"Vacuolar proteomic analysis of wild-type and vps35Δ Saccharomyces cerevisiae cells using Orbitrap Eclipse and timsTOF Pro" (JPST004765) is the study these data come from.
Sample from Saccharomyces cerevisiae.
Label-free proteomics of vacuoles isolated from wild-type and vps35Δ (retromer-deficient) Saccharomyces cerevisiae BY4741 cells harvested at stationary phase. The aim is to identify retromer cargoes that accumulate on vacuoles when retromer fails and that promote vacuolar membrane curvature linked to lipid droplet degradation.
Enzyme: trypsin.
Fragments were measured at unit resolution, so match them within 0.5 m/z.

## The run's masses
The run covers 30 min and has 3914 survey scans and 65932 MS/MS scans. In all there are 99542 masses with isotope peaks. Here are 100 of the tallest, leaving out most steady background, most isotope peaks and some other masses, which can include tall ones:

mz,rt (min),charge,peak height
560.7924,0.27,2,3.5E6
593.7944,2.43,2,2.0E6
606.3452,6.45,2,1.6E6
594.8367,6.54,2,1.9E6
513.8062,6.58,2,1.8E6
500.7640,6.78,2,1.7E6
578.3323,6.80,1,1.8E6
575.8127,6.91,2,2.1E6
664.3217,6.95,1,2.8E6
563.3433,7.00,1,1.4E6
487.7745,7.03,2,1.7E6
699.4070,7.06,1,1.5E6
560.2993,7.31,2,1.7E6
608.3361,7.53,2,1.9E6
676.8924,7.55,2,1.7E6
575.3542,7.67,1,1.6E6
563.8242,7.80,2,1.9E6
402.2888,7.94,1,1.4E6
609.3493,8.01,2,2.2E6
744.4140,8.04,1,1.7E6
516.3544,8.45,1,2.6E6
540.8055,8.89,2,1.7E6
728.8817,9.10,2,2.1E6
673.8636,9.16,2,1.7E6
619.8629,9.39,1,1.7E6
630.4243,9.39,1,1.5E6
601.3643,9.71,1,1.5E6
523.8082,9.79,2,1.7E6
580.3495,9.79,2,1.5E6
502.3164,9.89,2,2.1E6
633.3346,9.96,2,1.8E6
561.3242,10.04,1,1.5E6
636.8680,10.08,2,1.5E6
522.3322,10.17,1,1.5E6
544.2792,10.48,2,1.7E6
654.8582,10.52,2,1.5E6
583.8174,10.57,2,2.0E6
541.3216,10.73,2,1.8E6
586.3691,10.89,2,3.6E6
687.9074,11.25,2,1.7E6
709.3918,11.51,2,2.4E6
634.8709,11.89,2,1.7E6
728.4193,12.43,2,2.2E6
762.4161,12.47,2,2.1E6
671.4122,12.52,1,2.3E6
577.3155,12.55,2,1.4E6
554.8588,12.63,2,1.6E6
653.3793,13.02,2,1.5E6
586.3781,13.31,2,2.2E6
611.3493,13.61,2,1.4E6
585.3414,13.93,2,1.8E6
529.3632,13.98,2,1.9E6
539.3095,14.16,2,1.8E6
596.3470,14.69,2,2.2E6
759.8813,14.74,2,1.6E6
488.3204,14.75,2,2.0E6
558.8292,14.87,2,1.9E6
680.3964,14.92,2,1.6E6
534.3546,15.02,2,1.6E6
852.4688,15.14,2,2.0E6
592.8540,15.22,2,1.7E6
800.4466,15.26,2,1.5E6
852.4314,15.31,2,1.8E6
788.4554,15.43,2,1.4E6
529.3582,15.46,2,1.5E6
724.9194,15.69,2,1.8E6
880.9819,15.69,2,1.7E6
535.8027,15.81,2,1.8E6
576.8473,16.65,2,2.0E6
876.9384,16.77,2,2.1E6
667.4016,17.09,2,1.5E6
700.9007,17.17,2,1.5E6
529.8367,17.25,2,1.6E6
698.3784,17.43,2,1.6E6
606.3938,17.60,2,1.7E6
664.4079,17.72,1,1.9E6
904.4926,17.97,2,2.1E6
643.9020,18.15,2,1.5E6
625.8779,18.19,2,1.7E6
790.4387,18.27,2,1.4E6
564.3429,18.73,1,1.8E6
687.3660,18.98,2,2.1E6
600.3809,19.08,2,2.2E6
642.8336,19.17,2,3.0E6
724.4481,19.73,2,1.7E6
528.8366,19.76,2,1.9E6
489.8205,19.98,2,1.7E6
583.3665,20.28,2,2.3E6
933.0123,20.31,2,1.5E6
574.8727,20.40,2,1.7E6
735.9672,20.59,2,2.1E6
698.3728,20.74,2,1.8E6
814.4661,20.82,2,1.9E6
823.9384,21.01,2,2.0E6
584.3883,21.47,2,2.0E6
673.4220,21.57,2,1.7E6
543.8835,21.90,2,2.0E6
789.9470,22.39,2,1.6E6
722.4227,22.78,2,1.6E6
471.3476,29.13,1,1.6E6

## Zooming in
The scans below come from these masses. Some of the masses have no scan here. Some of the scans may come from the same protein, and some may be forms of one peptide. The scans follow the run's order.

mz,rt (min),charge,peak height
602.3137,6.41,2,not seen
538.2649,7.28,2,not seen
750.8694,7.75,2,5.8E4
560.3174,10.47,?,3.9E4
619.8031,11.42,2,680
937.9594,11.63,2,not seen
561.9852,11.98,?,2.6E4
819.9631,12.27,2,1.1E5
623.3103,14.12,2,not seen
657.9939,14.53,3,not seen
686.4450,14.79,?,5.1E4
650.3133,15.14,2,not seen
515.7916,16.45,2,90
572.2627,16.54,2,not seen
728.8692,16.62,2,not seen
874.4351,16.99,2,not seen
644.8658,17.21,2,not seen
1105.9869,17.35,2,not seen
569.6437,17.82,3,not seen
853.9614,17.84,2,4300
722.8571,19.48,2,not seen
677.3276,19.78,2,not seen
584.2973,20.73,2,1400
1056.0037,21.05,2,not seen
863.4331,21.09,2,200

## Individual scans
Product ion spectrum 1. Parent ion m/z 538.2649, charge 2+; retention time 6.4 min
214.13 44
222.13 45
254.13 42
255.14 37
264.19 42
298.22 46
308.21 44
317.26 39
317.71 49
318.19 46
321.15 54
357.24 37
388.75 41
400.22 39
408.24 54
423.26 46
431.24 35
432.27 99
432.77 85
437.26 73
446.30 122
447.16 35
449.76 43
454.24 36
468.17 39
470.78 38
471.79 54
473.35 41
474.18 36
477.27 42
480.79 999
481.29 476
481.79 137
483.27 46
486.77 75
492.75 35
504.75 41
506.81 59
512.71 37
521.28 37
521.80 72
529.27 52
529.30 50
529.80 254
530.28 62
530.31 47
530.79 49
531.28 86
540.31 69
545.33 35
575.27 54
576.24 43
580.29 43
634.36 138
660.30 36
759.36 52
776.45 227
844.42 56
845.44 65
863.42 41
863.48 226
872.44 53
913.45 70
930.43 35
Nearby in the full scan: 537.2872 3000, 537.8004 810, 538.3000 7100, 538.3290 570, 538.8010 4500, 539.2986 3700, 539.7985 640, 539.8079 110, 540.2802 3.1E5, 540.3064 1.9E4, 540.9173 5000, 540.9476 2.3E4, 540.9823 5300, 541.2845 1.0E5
Shortlist:
1. DPSSKDELGK	very strong, 99%
Protein: Vacuolar protein-sorting-associated protein 36 (VPS36, Q06696)
Annotation: y3 (317.26) | y8²⁺ (432.27) | y4 (446.30) | y4 iso1 (447.16) | y9²⁺ (480.79) | y7 (776.45) | y8-H2O (845.44) | y8 (863.48) | b8 (872.44)

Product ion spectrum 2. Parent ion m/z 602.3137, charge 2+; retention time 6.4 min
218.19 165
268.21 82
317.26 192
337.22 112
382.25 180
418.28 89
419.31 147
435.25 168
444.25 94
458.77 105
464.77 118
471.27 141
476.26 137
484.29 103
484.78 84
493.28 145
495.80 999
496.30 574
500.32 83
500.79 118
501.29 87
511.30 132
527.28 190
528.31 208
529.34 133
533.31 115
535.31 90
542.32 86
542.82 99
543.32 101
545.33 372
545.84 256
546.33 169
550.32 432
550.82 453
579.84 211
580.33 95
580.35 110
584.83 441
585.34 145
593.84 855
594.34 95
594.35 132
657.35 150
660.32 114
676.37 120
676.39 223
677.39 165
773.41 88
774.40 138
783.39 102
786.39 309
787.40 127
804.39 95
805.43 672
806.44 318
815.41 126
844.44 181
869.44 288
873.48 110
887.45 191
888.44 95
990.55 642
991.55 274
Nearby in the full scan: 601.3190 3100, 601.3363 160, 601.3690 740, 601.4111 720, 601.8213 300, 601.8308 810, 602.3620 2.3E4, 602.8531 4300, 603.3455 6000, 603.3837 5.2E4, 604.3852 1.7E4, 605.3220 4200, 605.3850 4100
Shortlist:
1. NVK[Carbamidomethyl]EEETVAK	strong, 90%
Protein: Small ribosomal subunit protein eS8A (RPS8A, P0CX39)
Annotation: y2 (218.19) | y3 (317.26) | b3-NH3 (382.25) | y4 (418.28) | y8²⁺ (495.80) | a4 (500.32) | b4-NH3 (511.30) | b4 (528.31) | y9²⁺ (545.33) | b5 (657.35) | y6 (676.39) | b6 (786.39) | y7 (805.43) | y7 iso1 (806.44) | b7-H2O (869.44) | b7 (887.45) | b7 iso1 (888.44) | y8 (990.55) | y8 iso1 (991.55)

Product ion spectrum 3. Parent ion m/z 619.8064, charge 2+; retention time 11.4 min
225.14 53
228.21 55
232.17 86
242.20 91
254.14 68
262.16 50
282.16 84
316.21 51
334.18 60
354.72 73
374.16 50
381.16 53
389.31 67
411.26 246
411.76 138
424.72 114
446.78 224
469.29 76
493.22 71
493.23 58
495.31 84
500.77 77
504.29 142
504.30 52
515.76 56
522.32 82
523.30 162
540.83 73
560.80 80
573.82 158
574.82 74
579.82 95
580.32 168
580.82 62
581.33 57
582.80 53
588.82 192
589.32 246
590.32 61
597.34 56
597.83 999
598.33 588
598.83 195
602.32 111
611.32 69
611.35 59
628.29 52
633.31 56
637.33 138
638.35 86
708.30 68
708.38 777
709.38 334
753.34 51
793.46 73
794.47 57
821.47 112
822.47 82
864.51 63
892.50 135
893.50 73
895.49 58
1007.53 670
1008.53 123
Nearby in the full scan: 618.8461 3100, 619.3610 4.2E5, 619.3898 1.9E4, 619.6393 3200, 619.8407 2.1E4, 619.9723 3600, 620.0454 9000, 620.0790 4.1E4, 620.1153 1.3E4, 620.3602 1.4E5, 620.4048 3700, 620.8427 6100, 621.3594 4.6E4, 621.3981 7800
Shortlist:
1. HGSLQGGAIADVN	very strong, 99%
Protein: Lysine-specific permease (LYP1, P32487)
Annotation: y2 (232.17) | a3 (254.14) | b3 (282.16) | b9²⁺ (411.26) | b10²⁺ (446.78) | a5 (495.31) | b11²⁺ (504.29) | b5 (523.30) | b6 (580.32) | y6 (602.32) | b7 (637.33) | b8 (708.38) | b8 iso1 (709.38) | a9 (793.46) | b9 (821.47) | a10 (864.51) | b10 (892.50) | b10 iso1 (893.50) | b11 (1007.53) | b11 iso1 (1008.53)

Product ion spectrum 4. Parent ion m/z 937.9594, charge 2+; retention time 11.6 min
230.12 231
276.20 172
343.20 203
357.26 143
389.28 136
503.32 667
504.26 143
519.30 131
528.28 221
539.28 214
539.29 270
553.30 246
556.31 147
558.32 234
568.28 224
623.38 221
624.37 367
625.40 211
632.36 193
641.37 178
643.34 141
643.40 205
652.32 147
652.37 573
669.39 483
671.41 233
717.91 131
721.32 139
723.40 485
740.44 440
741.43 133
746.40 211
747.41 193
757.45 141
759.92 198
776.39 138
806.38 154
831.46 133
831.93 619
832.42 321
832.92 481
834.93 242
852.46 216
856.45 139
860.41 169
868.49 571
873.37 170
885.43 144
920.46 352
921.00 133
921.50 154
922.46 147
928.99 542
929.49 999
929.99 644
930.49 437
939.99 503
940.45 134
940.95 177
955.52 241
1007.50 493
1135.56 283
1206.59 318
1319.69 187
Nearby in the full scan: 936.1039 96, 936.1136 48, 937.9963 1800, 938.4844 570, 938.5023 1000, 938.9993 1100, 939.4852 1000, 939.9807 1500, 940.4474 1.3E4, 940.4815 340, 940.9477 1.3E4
Shortlist:
1. VLDNNLAQSSSNENLEK	very strong, 99%
Protein: Nuclear rim protein 1 (NUR1, Q12066)
Annotation: y2 (276.20) | y3 (389.28) | y4 (503.32) | y4 iso1 (504.26) | a5 (528.28) | b5-NH3 (539.29) | b5 (556.31) | y10²⁺ (568.28) | y5 (632.36) | a6 (641.37) | b6-NH3 (652.37) | b6 (669.39) | b7-NH3 (723.40) | b7 (740.44) | b7 iso1 (741.43) | y6 (746.40) | y15²⁺ (831.93) | b8 (868.49) | y8 (920.46) | parent-H2O²⁺ (928.99) | b9 (955.52) | y9 (1007.50) | y10 (1135.56) | y11 (1206.59) | y12 (1319.69)

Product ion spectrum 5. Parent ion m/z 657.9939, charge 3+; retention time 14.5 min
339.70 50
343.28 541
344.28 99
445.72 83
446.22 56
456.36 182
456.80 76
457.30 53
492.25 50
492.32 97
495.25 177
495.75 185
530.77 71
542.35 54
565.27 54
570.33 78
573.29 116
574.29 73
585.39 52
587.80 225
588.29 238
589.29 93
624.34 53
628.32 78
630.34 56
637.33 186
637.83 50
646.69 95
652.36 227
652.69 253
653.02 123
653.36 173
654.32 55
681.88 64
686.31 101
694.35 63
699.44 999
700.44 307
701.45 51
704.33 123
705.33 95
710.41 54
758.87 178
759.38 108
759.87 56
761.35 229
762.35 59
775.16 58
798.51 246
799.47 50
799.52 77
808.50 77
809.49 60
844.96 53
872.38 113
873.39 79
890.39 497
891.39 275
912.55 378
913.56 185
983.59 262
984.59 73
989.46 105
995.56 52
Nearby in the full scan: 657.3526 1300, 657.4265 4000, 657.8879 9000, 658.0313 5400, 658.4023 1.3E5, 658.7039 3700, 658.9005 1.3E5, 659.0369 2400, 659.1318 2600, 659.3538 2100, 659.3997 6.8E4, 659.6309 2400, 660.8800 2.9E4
Shortlist:
1. EKGEEMGEVANVNEIPVK	very strong, 99%
Protein: Uncharacterized peptidase YFR006W (YFR006W, P43590)
Annotation: y3 (343.28) | b8²⁺ (445.72) | y4 (456.36) | y8²⁺ (456.80) | y9²⁺ (492.32) | b9²⁺ (495.25) | b10²⁺ (530.77) | b5 (573.29) | y5 (585.39) | b11²⁺ (587.80) | b12²⁺ (637.33) | parent-H2O³⁺ (652.36) | b6-H2O (686.31) | b13²⁺ (694.35) | y6 (699.44) | b6 (704.33) | b14²⁺ (758.87) | b7 (761.35) | b7 iso1 (762.35) | y7 (798.51) | y7 iso1 (799.47) | b8-H2O (872.38) | b8 (890.39) | b8 iso1 (891.39) | y8 (912.55) | y9 (983.59) | y9 iso1 (984.59) | b9 (989.46)

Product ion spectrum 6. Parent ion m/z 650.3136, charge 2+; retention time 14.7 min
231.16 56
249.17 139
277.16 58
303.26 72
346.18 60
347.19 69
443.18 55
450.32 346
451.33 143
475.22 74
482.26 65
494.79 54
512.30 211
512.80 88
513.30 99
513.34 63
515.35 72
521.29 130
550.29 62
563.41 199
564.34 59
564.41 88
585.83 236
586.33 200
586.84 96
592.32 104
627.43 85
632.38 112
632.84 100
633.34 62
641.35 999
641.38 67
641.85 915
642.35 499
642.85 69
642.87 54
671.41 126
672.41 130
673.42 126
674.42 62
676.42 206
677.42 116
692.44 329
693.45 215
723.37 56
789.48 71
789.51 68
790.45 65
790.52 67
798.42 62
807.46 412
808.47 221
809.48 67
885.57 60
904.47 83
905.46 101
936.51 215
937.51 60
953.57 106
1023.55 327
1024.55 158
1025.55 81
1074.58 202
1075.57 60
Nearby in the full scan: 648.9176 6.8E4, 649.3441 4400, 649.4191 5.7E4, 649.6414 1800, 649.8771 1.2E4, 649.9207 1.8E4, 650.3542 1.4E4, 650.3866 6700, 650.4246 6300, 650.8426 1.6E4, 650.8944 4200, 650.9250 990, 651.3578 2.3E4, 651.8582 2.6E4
Shortlist:
1. EFSEDEIFKR	very strong, 99%
Protein: Uncharacterized peptidase YFR006W (YFR006W, P43590)
Annotation: a2 (249.17) | b2 (277.16) | y2 (303.26) | b3-H2O (346.18) | y3 (450.32) | y3 iso1 (451.33) | b4-H2O (475.22) | y8²⁺ (512.30) | y4 (563.41) | y4 iso1 (564.34) | y9²⁺ (585.83) | parent-H2O²⁺ (641.35) | y5 (692.44) | y6-H2O (789.48) | y6 (807.46) | y6 iso1 (808.47) | y7 (936.51) | y7 iso1 (937.51) | y8 (1023.55) | y8 iso1 (1024.55)

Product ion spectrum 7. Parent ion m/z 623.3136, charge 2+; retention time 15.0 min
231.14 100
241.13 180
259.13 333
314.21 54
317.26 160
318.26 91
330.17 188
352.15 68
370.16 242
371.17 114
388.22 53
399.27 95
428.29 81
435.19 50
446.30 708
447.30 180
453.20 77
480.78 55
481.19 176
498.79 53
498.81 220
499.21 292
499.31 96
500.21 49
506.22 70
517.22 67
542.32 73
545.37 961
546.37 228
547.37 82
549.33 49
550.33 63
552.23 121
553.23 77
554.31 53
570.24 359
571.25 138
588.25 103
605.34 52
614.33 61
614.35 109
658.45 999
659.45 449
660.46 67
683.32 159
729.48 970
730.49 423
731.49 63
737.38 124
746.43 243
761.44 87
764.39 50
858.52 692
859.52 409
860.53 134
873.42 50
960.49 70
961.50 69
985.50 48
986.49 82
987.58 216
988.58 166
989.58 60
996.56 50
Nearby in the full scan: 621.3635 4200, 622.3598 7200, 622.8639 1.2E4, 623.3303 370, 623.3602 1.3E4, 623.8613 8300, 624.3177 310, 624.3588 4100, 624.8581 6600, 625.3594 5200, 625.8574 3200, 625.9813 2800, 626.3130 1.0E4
Shortlist:
1. EEEEALVEGLK	very strong, 99%
Protein: Protein TBF1 (TBF1, Q02457)
Annotation: a2 (231.14) | b2-H2O (241.13) | b2 (259.13) | y3 (317.26) | b3-H2O (370.16) | b3 (388.22) | y4-H2O (428.29) | y4 (446.30) | y4 iso1 (447.30) | b4-H2O (499.21) | b4 (517.22) | y5 (545.37) | y5 iso1 (546.37) | b5-H2O (570.24) | b5-H2O iso1 (571.25) | b5 (588.25) | parent-H2O²⁺ (614.35) | y6 (658.45) | y6 iso1 (659.45) | b6-H2O (683.32) | y7 (729.48) | y7 iso1 (730.49) | y8 (858.52) | y8 iso1 (859.52) | b9 (986.49) | y9 (987.58) | y9 iso1 (988.58)

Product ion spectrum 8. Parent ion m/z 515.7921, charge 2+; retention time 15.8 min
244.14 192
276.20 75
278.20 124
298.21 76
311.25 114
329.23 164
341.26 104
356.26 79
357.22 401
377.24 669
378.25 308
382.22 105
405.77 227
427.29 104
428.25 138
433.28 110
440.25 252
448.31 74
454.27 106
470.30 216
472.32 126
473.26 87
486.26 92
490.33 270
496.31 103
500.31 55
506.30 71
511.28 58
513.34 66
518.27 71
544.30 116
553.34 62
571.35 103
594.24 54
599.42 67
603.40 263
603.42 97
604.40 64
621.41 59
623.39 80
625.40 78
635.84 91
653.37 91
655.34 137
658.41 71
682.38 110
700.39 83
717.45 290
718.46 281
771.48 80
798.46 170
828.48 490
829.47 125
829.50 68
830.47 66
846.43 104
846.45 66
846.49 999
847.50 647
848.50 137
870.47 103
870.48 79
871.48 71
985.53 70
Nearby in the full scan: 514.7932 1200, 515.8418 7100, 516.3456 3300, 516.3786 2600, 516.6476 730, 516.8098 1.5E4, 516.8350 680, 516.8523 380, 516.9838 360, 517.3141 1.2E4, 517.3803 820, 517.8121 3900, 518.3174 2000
Shortlist:
1. ALENILTEK	very strong, 99%
Protein: Vacuolar protein-sorting-associated protein 36 (VPS36, Q06696)
Annotation: y2 (276.20) | y3 (377.24) | b4 (428.25) | y4-H2O (472.32) | y4 (490.33) | a5 (513.34) | y5 (603.40) | y6-NH3 (700.39) | y6 (717.45) | y7 (846.49) | y7 iso1 (847.50)

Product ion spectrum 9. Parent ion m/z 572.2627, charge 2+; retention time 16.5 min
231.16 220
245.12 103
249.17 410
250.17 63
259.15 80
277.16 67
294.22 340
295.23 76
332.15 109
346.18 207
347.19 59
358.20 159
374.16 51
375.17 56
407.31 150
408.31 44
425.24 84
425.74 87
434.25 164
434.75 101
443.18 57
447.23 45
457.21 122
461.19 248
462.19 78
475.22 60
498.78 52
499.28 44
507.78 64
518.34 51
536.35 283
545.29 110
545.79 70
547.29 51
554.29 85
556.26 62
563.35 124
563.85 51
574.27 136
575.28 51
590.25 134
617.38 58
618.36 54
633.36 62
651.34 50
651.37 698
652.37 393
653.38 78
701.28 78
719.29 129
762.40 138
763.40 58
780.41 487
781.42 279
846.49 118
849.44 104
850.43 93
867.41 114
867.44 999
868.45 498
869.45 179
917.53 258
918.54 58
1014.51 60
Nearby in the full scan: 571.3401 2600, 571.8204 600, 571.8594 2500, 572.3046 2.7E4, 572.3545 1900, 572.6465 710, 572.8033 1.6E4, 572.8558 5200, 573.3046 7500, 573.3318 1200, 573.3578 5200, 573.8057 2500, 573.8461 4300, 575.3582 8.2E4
Against scan 6, this peptide measures about 156.10 Da lighter. Moved by the same mass: that scan's y3 to 294.22 (y2 here), y4 to 407.31 (y3 here), y5 to 536.35 (y4 here), y6 to 651.37 (y5 here), y7 to 780.41 (y6 here).
Shortlist:
1. EFSEDEIFK	very strong, 99%
Protein: Uncharacterized peptidase YFR006W (YFR006W, P43590)
Annotation: a2 (249.17) | b2-H2O (259.15) | y2 (294.22) | b3-H2O (346.18) | y3 (407.31) | y3 iso1 (408.31) | y7²⁺ (434.25) | b4-H2O (475.22) | y8²⁺ (507.78) | y4-H2O (518.34) | y4 (536.35) | parent-H2O²⁺ (563.35) | b5-H2O (590.25) | y5-H2O (633.36) | y5 (651.37) | y5 iso1 (652.37) | b6-H2O (719.29) | y6-H2O (762.40) | y6 (780.41) | y6 iso1 (781.42) | y7-H2O (849.44) | y7 (867.44) | y7 iso1 (868.45) | y8 (1014.51)

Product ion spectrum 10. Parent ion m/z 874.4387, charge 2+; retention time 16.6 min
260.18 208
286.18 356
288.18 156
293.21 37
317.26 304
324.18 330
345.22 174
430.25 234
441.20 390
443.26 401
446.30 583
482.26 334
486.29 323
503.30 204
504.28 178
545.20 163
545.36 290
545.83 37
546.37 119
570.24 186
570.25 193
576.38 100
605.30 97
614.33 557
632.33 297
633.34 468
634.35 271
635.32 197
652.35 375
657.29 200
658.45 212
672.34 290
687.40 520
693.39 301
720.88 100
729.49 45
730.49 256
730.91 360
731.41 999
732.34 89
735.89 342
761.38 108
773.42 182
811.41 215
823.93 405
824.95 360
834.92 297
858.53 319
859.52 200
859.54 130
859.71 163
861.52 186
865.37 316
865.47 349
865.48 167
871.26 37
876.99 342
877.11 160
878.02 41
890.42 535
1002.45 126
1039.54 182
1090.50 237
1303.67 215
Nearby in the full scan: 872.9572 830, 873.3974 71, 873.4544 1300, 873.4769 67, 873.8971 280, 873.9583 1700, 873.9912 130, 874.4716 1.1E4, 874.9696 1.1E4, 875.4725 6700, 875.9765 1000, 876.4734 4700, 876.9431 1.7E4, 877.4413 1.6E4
Compared with scan 7, this peptide measures about 502.25 Da heavier. Recurring here: scan 7's y3, y4, y5, y6, y7 and y8. Shifted by that mass: that scan's b2 to 761.38 (b6 here), b3 to 890.42 (b7 here), b5 to 1090.50 (b9 here).
Shortlist:
1. TWSKEEEEALVEGLK	very strong, 99%
Protein: Protein TBF1 (TBF1, Q02457)
Annotation: y2 or a2 (260.18) | b2 (288.18) | y3 (317.26) | y4 (446.30) | b4-NH3 (486.29) | b4 (503.30) | y5 (545.36) | b9²⁺ (545.83) | b5-H2O (614.33) | b5 (632.33) | y6 (658.45) | y12²⁺ (687.40) | y7 (729.49) | y13²⁺ (730.91) | b6 (761.38) | y14²⁺ (823.93) | y8 (858.53) | y8 iso1 (859.52) | parent-H2O²⁺ (865.47) | b7 (890.42) | b8-NH3 (1002.45) | b9 (1090.50)

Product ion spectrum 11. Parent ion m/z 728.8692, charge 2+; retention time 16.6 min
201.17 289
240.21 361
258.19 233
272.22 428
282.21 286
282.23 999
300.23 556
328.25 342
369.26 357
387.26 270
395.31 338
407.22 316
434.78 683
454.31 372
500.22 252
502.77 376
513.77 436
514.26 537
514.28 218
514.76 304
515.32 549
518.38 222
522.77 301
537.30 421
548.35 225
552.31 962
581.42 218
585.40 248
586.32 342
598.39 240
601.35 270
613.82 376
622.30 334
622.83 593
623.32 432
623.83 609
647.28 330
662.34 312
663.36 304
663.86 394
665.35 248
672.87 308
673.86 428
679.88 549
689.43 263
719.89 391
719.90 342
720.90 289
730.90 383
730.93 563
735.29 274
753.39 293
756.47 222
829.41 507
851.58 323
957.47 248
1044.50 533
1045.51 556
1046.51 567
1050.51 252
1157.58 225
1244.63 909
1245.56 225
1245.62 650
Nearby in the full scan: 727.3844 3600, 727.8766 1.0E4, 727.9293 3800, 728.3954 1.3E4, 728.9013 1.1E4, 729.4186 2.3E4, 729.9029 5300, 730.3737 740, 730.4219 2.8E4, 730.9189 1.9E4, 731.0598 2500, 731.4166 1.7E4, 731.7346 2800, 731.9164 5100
Shortlist:
1. IVSLSQNYFEEK	very strong, 99%
Protein: Structural protein MDM1 (MDM1, Q01846)
Annotation: y2-H2O (258.19) | a3 (272.22) | b3-H2O (282.23) | b3 (300.23) | y3-H2O (387.26) | b4-H2O (395.31) | b5 (500.22) | y8²⁺ (522.77) | y4 (552.31) | y10²⁺ (622.83) | parent-H2O²⁺ (719.89) | y6 (829.41) | y7 (957.47) | y8 (1044.50) | y9 (1157.58) | y10 (1244.63) | y10 iso1 (1245.56)

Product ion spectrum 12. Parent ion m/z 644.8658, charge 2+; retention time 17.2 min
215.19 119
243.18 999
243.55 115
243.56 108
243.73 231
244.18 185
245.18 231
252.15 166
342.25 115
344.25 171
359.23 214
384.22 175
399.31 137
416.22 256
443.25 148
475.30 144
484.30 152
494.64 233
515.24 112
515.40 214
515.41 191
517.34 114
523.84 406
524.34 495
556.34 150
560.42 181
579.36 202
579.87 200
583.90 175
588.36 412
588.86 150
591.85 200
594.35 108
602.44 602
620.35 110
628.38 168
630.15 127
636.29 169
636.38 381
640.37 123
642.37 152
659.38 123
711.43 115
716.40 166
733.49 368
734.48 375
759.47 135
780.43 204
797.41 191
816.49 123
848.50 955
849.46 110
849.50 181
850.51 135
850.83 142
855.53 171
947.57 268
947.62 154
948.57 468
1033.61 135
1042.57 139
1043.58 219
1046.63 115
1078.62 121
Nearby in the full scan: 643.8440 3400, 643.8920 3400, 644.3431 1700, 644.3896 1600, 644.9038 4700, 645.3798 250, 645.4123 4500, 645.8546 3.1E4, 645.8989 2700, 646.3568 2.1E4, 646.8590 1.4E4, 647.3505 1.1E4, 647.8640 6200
Shortlist:
1. LEVVDMSVLKR	very strong, 99%
Protein: Uncharacterized peptidase YFR006W (YFR006W, P43590)
Annotation: a2 (215.19) | b2 (243.18) | b3 (342.25) | y3-NH3 (399.31) | y4 (515.40) | y9²⁺ (523.84) | b5 (556.34) | y10²⁺ (588.36) | y5 (602.44) | a6 (659.38) | y6-NH3 (716.40) | y6 (733.49) | y7 (848.50) | y7 iso1 (849.46) | b8-H2O (855.53) | y8 (947.57) | y9 (1046.63)

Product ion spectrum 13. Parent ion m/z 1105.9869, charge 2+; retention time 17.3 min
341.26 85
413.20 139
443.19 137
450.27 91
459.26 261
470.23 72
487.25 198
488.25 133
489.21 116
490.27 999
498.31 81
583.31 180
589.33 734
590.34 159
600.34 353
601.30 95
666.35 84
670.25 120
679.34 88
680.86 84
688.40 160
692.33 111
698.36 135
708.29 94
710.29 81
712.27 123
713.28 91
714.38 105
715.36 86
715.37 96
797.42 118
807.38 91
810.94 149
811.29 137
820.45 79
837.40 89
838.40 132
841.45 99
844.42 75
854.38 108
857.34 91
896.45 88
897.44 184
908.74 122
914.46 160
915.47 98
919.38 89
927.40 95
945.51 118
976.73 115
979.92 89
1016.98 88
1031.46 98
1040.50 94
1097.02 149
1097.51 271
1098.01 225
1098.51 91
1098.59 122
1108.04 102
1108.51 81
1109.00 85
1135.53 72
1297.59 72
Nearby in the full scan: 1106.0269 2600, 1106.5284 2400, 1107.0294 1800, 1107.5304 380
Shortlist:
1. GSNDLINEAYDDSEVVGEER	strong, 90%
Protein: Nuclear rim protein 1 (NUR1, Q12066)
Annotation: a5 (459.26) | b5-NH3 (470.23) | b5 (487.25) | y4 (490.27) | b6-NH3 (583.31) | y5 (589.33) | y5 iso1 (590.34) | b6 (600.34) | b6 iso1 (601.30) | y6 (688.40) | b7 (714.38) | b9-H2O (896.45) | b9-NH3 (897.44) | b9 (914.46) | b9 iso1 (915.47) | parent-H2O²⁺ (1097.02) | y11 (1297.59)

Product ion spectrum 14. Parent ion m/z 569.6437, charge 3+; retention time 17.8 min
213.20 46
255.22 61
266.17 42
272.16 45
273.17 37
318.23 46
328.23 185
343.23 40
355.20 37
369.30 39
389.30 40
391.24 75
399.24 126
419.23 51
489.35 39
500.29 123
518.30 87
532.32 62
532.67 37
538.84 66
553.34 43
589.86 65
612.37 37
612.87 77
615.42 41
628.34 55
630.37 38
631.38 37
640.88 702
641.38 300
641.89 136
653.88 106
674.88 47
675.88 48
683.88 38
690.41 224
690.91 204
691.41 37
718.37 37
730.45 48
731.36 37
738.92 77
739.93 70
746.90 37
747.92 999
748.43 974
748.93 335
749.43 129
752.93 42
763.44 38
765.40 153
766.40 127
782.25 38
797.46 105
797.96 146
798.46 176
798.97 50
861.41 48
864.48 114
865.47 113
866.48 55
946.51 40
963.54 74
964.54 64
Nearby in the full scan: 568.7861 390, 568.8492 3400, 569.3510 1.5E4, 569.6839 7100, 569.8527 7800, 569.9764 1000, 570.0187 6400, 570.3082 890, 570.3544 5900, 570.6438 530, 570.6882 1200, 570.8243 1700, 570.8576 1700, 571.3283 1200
Shortlist:
1. LVDVGFLVVHQTHDK	very strong, 99%
Protein: Phosphatidylinositol-3-phosphatase SAC1 (SAC1, P32368)
Annotation: b2 (213.20) | b3 (328.23) | y3 (399.24) | y4 (500.29) | y9²⁺ (538.84) | y10²⁺ (612.37) | y5 (628.34) | y11²⁺ (640.88) | y12²⁺ (690.41) | y13²⁺ (747.92) | y6 (765.40) | y14²⁺ (797.46) | y7 (864.48) | y8 (963.54)

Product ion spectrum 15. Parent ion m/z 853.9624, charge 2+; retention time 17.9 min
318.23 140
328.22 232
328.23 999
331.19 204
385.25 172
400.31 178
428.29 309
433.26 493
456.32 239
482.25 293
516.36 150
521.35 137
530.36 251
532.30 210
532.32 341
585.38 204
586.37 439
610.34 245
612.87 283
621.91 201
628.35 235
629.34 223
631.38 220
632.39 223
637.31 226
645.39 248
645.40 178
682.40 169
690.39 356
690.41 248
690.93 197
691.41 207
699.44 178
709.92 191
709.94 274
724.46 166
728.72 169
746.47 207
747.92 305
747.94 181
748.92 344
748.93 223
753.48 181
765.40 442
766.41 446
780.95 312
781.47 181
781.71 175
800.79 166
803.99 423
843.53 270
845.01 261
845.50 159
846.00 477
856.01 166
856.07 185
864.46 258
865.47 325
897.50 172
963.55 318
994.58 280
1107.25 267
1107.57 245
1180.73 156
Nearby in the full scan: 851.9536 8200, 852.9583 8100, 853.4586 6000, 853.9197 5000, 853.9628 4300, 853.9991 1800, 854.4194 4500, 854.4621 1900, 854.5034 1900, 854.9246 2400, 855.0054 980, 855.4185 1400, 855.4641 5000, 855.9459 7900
Same neutral mass as scan 14, in a different charge state and at about the same time. The peaks in common include that scan's b3, y5, y6, y7, y8, y12²⁺ and y13²⁺.
Shortlist:
1. LVDVGFLVVHQTHDK	very strong, 99%
Protein: Phosphatidylinositol-3-phosphatase SAC1 (SAC1, P32368)
Annotation: b3 (328.23) | a5 (456.32) | y4-H2O or y8²⁺ (482.25) | y5-H2O (610.34) | y5 (628.35) | b6 (631.38) | y12²⁺ (690.39) | y13²⁺ (747.92) | y6 (765.40) | b14²⁺ (780.95) | b8 (843.53) | parent-H2O²⁺ (845.01) | y7 (864.46) | y8 (963.55)

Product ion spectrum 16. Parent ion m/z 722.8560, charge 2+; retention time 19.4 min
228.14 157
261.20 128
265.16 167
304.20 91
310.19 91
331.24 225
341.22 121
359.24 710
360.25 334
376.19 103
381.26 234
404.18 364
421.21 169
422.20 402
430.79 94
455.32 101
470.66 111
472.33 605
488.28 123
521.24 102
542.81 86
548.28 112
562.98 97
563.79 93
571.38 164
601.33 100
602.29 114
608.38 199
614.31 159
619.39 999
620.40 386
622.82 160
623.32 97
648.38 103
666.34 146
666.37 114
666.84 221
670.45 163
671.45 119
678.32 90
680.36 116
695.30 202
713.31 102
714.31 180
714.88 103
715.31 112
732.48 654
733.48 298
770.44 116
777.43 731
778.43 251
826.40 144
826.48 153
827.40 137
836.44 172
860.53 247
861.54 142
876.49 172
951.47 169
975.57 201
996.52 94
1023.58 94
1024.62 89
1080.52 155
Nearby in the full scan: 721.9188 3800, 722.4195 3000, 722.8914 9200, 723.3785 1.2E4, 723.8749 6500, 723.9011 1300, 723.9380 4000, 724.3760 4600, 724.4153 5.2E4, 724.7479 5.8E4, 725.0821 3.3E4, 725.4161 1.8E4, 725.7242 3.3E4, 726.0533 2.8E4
Shortlist:
1. EYEYQIFIPSR	very strong, 99%
Protein: Arrestin-related trafficking adapter 3 (ALY2, P47029)
Annotation: a2 (265.16) | y5²⁺ (310.19) | y3-H2O (341.22) | y3 (359.24) | b3-H2O (404.18) | b3 (422.20) | y7²⁺ (430.79) | y4-NH3 (455.32) | y4 (472.33) | y5-H2O (601.33) | y5 (619.39) | y5 iso1 (620.40) | b5-H2O (695.30) | b5 (713.31) | y6 (732.48) | y6 iso1 (733.48) | b6 (826.48) | y7 (860.53) | y7 iso1 (861.54) | y8 (1023.58)

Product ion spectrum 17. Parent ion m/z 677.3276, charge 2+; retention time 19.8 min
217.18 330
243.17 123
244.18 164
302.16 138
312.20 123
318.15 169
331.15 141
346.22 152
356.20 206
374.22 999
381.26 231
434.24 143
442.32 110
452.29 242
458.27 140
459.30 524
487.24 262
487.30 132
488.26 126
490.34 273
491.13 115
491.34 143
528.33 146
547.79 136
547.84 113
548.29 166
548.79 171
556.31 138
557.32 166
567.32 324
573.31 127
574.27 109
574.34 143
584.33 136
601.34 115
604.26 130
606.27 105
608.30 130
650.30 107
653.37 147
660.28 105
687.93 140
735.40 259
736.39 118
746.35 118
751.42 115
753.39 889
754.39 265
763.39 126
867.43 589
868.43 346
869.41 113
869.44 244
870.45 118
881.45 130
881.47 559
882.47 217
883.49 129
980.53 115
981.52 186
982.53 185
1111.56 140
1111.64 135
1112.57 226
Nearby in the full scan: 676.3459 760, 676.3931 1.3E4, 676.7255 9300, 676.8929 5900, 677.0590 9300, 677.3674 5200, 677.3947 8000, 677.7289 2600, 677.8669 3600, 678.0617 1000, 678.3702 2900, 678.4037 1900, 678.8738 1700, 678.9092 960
Shortlist:
1. LEMINWDAYAK	very strong, 99%
Protein: Nuclear rim protein 1 (NUR1, Q12066)
Annotation: b2 (243.17) | a3 (346.22) | b3-H2O (356.20) | b3 (374.22) | y3 (381.26) | y4-H2O or y7²⁺ (434.24) | y4 (452.29) | a4 (459.30) | b4 (487.24) | y9²⁺ (556.31) | y5 (567.32) | b5-NH3 (584.33) | b5 (601.34) | y6-H2O (735.40) | y6 (753.39) | y6 iso1 (754.39) | y7 (867.43) | y7 iso1 (868.43) | y8 (980.53) | y9 (1111.56)

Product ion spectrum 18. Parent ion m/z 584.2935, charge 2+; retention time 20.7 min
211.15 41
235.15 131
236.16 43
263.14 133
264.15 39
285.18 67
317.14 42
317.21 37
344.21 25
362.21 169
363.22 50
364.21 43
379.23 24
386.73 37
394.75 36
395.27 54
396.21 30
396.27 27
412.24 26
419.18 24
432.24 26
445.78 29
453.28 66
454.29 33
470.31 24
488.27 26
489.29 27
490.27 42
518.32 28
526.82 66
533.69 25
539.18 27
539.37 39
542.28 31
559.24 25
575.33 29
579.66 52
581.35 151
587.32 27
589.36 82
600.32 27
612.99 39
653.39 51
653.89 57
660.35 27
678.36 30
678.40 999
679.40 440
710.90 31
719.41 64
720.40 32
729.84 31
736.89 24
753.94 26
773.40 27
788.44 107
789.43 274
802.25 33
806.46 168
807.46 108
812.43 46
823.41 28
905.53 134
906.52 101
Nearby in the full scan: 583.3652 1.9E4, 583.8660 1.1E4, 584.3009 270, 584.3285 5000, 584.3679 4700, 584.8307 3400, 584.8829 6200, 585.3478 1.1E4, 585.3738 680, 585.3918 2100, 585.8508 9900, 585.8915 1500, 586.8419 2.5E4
Shortlist:
1. DFVQPWFTK	very strong, 99%
Protein: Structural protein MDM1 (MDM1, Q01846)
Annotation: a2 (235.15) | b2 (263.14) | b3-H2O (344.21) | b3 (362.21) | b3 iso1 (363.22) | y3 (395.27) | b4 (490.27) | y4 (581.35) | b5 (587.32) | y5-H2O (660.35) | y5 (678.40) | y5 iso1 (679.40) | b6 (773.40) | y6-H2O (788.44) | y6-NH3 (789.43) | y6 (806.46) | y6 iso1 (807.46) | y7 (905.53)

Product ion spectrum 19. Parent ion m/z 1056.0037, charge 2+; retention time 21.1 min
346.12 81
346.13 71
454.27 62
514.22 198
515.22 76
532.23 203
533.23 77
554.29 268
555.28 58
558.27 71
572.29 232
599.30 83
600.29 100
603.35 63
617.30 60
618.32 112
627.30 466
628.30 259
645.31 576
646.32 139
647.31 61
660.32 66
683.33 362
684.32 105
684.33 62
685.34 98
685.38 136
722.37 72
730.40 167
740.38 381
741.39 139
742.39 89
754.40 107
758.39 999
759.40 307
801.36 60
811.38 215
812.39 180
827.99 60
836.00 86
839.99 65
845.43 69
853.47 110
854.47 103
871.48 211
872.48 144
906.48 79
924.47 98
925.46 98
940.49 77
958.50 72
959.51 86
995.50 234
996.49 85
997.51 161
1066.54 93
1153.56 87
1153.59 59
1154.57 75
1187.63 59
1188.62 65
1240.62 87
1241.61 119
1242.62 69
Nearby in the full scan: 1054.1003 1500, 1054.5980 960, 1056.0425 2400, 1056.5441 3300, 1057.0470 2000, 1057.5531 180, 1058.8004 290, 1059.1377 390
Shortlist:
1. SVDDDLILSSAALQEYEDK	very strong, 99%
Protein: Nuclear rim protein 1 (NUR1, Q12066)
Annotation: b5-H2O (514.22) | b5 (532.23) | b5 iso1 (533.23) | y4 (554.29) | y4 iso1 (555.28) | a6 (617.30) | b6-H2O (627.30) | b6 (645.31) | b6 iso1 (646.32) | y5 (683.33) | y5 iso1 (684.32) | a7 (730.40) | b7-H2O (740.38) | b7-H2O iso1 (741.39) | b7 (758.39) | b7 iso1 (759.40) | y6 (811.38) | b8-H2O (853.47) | b8 (871.48) | b8 iso1 (872.48) | y7-H2O (906.48) | y7 (924.47) | b9-H2O (940.49) | b9 (958.50) | y8 (995.50) | y8 iso1 (996.49) | y9 (1066.54) | y10 (1153.56) | b12 (1187.63) | y11 (1240.62)

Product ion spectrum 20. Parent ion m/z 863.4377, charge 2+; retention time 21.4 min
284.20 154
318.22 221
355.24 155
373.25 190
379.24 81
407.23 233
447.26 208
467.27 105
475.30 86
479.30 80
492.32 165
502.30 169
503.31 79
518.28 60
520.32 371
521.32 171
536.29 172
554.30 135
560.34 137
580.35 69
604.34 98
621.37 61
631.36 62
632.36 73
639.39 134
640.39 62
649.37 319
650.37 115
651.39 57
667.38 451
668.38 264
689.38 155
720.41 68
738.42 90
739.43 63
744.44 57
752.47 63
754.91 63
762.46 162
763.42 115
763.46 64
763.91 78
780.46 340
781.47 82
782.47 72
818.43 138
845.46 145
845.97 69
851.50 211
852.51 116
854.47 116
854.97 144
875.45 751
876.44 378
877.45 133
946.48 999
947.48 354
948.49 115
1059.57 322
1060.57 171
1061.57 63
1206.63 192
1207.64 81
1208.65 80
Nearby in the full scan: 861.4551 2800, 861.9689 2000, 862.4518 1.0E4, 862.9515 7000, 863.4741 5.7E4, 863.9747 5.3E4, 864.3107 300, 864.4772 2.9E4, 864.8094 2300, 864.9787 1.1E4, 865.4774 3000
Shortlist:
1. ISTAFFIAGEELEGNK	very strong, 99%
Protein: Uncharacterized peptidase YFR006W (YFR006W, P43590)
Annotation: b3-H2O (284.20) | y3 (318.22) | b4-H2O (355.24) | b4 (373.25) | y4 (447.26) | a5 (492.32) | b5-H2O (502.30) | b5 (520.32) | b5 iso1 (521.32) | y5 (560.34) | a6 (639.39) | b6-H2O (649.37) | b6-H2O iso1 (650.37) | b6 (667.38) | y6 (689.38) | a7 (752.47) | b7-H2O (762.46) | b7 (780.46) | b7 iso1 (781.47) | y7 (818.43) | b8 (851.50) | b8 iso1 (852.51) | parent-H2O²⁺ (854.47) | y8 (875.45) | y8 iso1 (876.44) | y9 (946.48) | y9 iso1 (947.48) | y10 (1059.57) | y10 iso1 (1060.57) | y11 (1206.63) | y11 iso1 (1207.64)

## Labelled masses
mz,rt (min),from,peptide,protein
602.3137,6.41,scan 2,NVK[Carbamidomethyl]EEETVAK,RPS8A
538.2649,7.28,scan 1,DPSSKDELGK,VPS36
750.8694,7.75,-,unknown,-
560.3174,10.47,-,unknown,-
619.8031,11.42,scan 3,HGSLQGGAIADVN,LYP1
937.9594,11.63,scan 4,VLDNNLAQSSSNENLEK,NUR1
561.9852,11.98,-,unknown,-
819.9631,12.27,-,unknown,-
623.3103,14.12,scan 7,EEEEALVEGLK,TBF1
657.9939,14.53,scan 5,EKGEEMGEVANVNEIPVK,YFR006W
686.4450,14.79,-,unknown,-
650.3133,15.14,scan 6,EFSEDEIFKR,YFR006W
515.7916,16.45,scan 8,ALENILTEK,VPS36
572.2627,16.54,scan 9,EFSEDEIFK,YFR006W
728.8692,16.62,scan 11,IVSLSQNYFEEK,MDM1
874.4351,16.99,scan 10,TWSKEEEEALVEGLK,TBF1
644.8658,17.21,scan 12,LEVVDMSVLKR,YFR006W
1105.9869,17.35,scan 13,GSNDLINEAYDDSEVVGEER,NUR1
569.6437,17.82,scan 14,LVDVGFLVVHQTHDK,SAC1
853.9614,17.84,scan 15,LVDVGFLVVHQTHDK,SAC1
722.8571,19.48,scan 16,EYEYQIFIPSR,ALY2
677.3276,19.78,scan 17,LEMINWDAYAK,NUR1
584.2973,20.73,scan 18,DFVQPWFTK,MDM1
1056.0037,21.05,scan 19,SVDDDLILSSAALQEYEDK,NUR1
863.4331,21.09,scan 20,ISTAFFIAGEELEGNK,YFR006W

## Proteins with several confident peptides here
- Scans 1 and 8: 2 peptides of Vacuolar protein-sorting-associated protein 36 (VPS36, Q06696). These scans cover residues 96-105 and 275-283 of its 566 residues.
- Scans 4, 13, 17 and 19: 4 peptides of Nuclear rim protein 1 (NUR1, Q12066). These scans cover residues 2-21, 49-59, 288-306 and 407-423 of its 484 residues.
- Scans 5, 6, 9, 12 and 20: 5 peptides of Uncharacterized peptidase YFR006W (YFR006W, P43590). These scans cover residues 49-66, 95-110, 390-399 and 473-483 of its 535 residues.
- Scans 7 and 10: 2 peptides of Protein TBF1 (TBF1, Q02457). These scans cover residues 411-425 of its 562 residues.
- Scans 11 and 18: 2 peptides of Structural protein MDM1 (MDM1, Q01846). These scans cover residues 102-110 and 268-279 of its 1127 residues.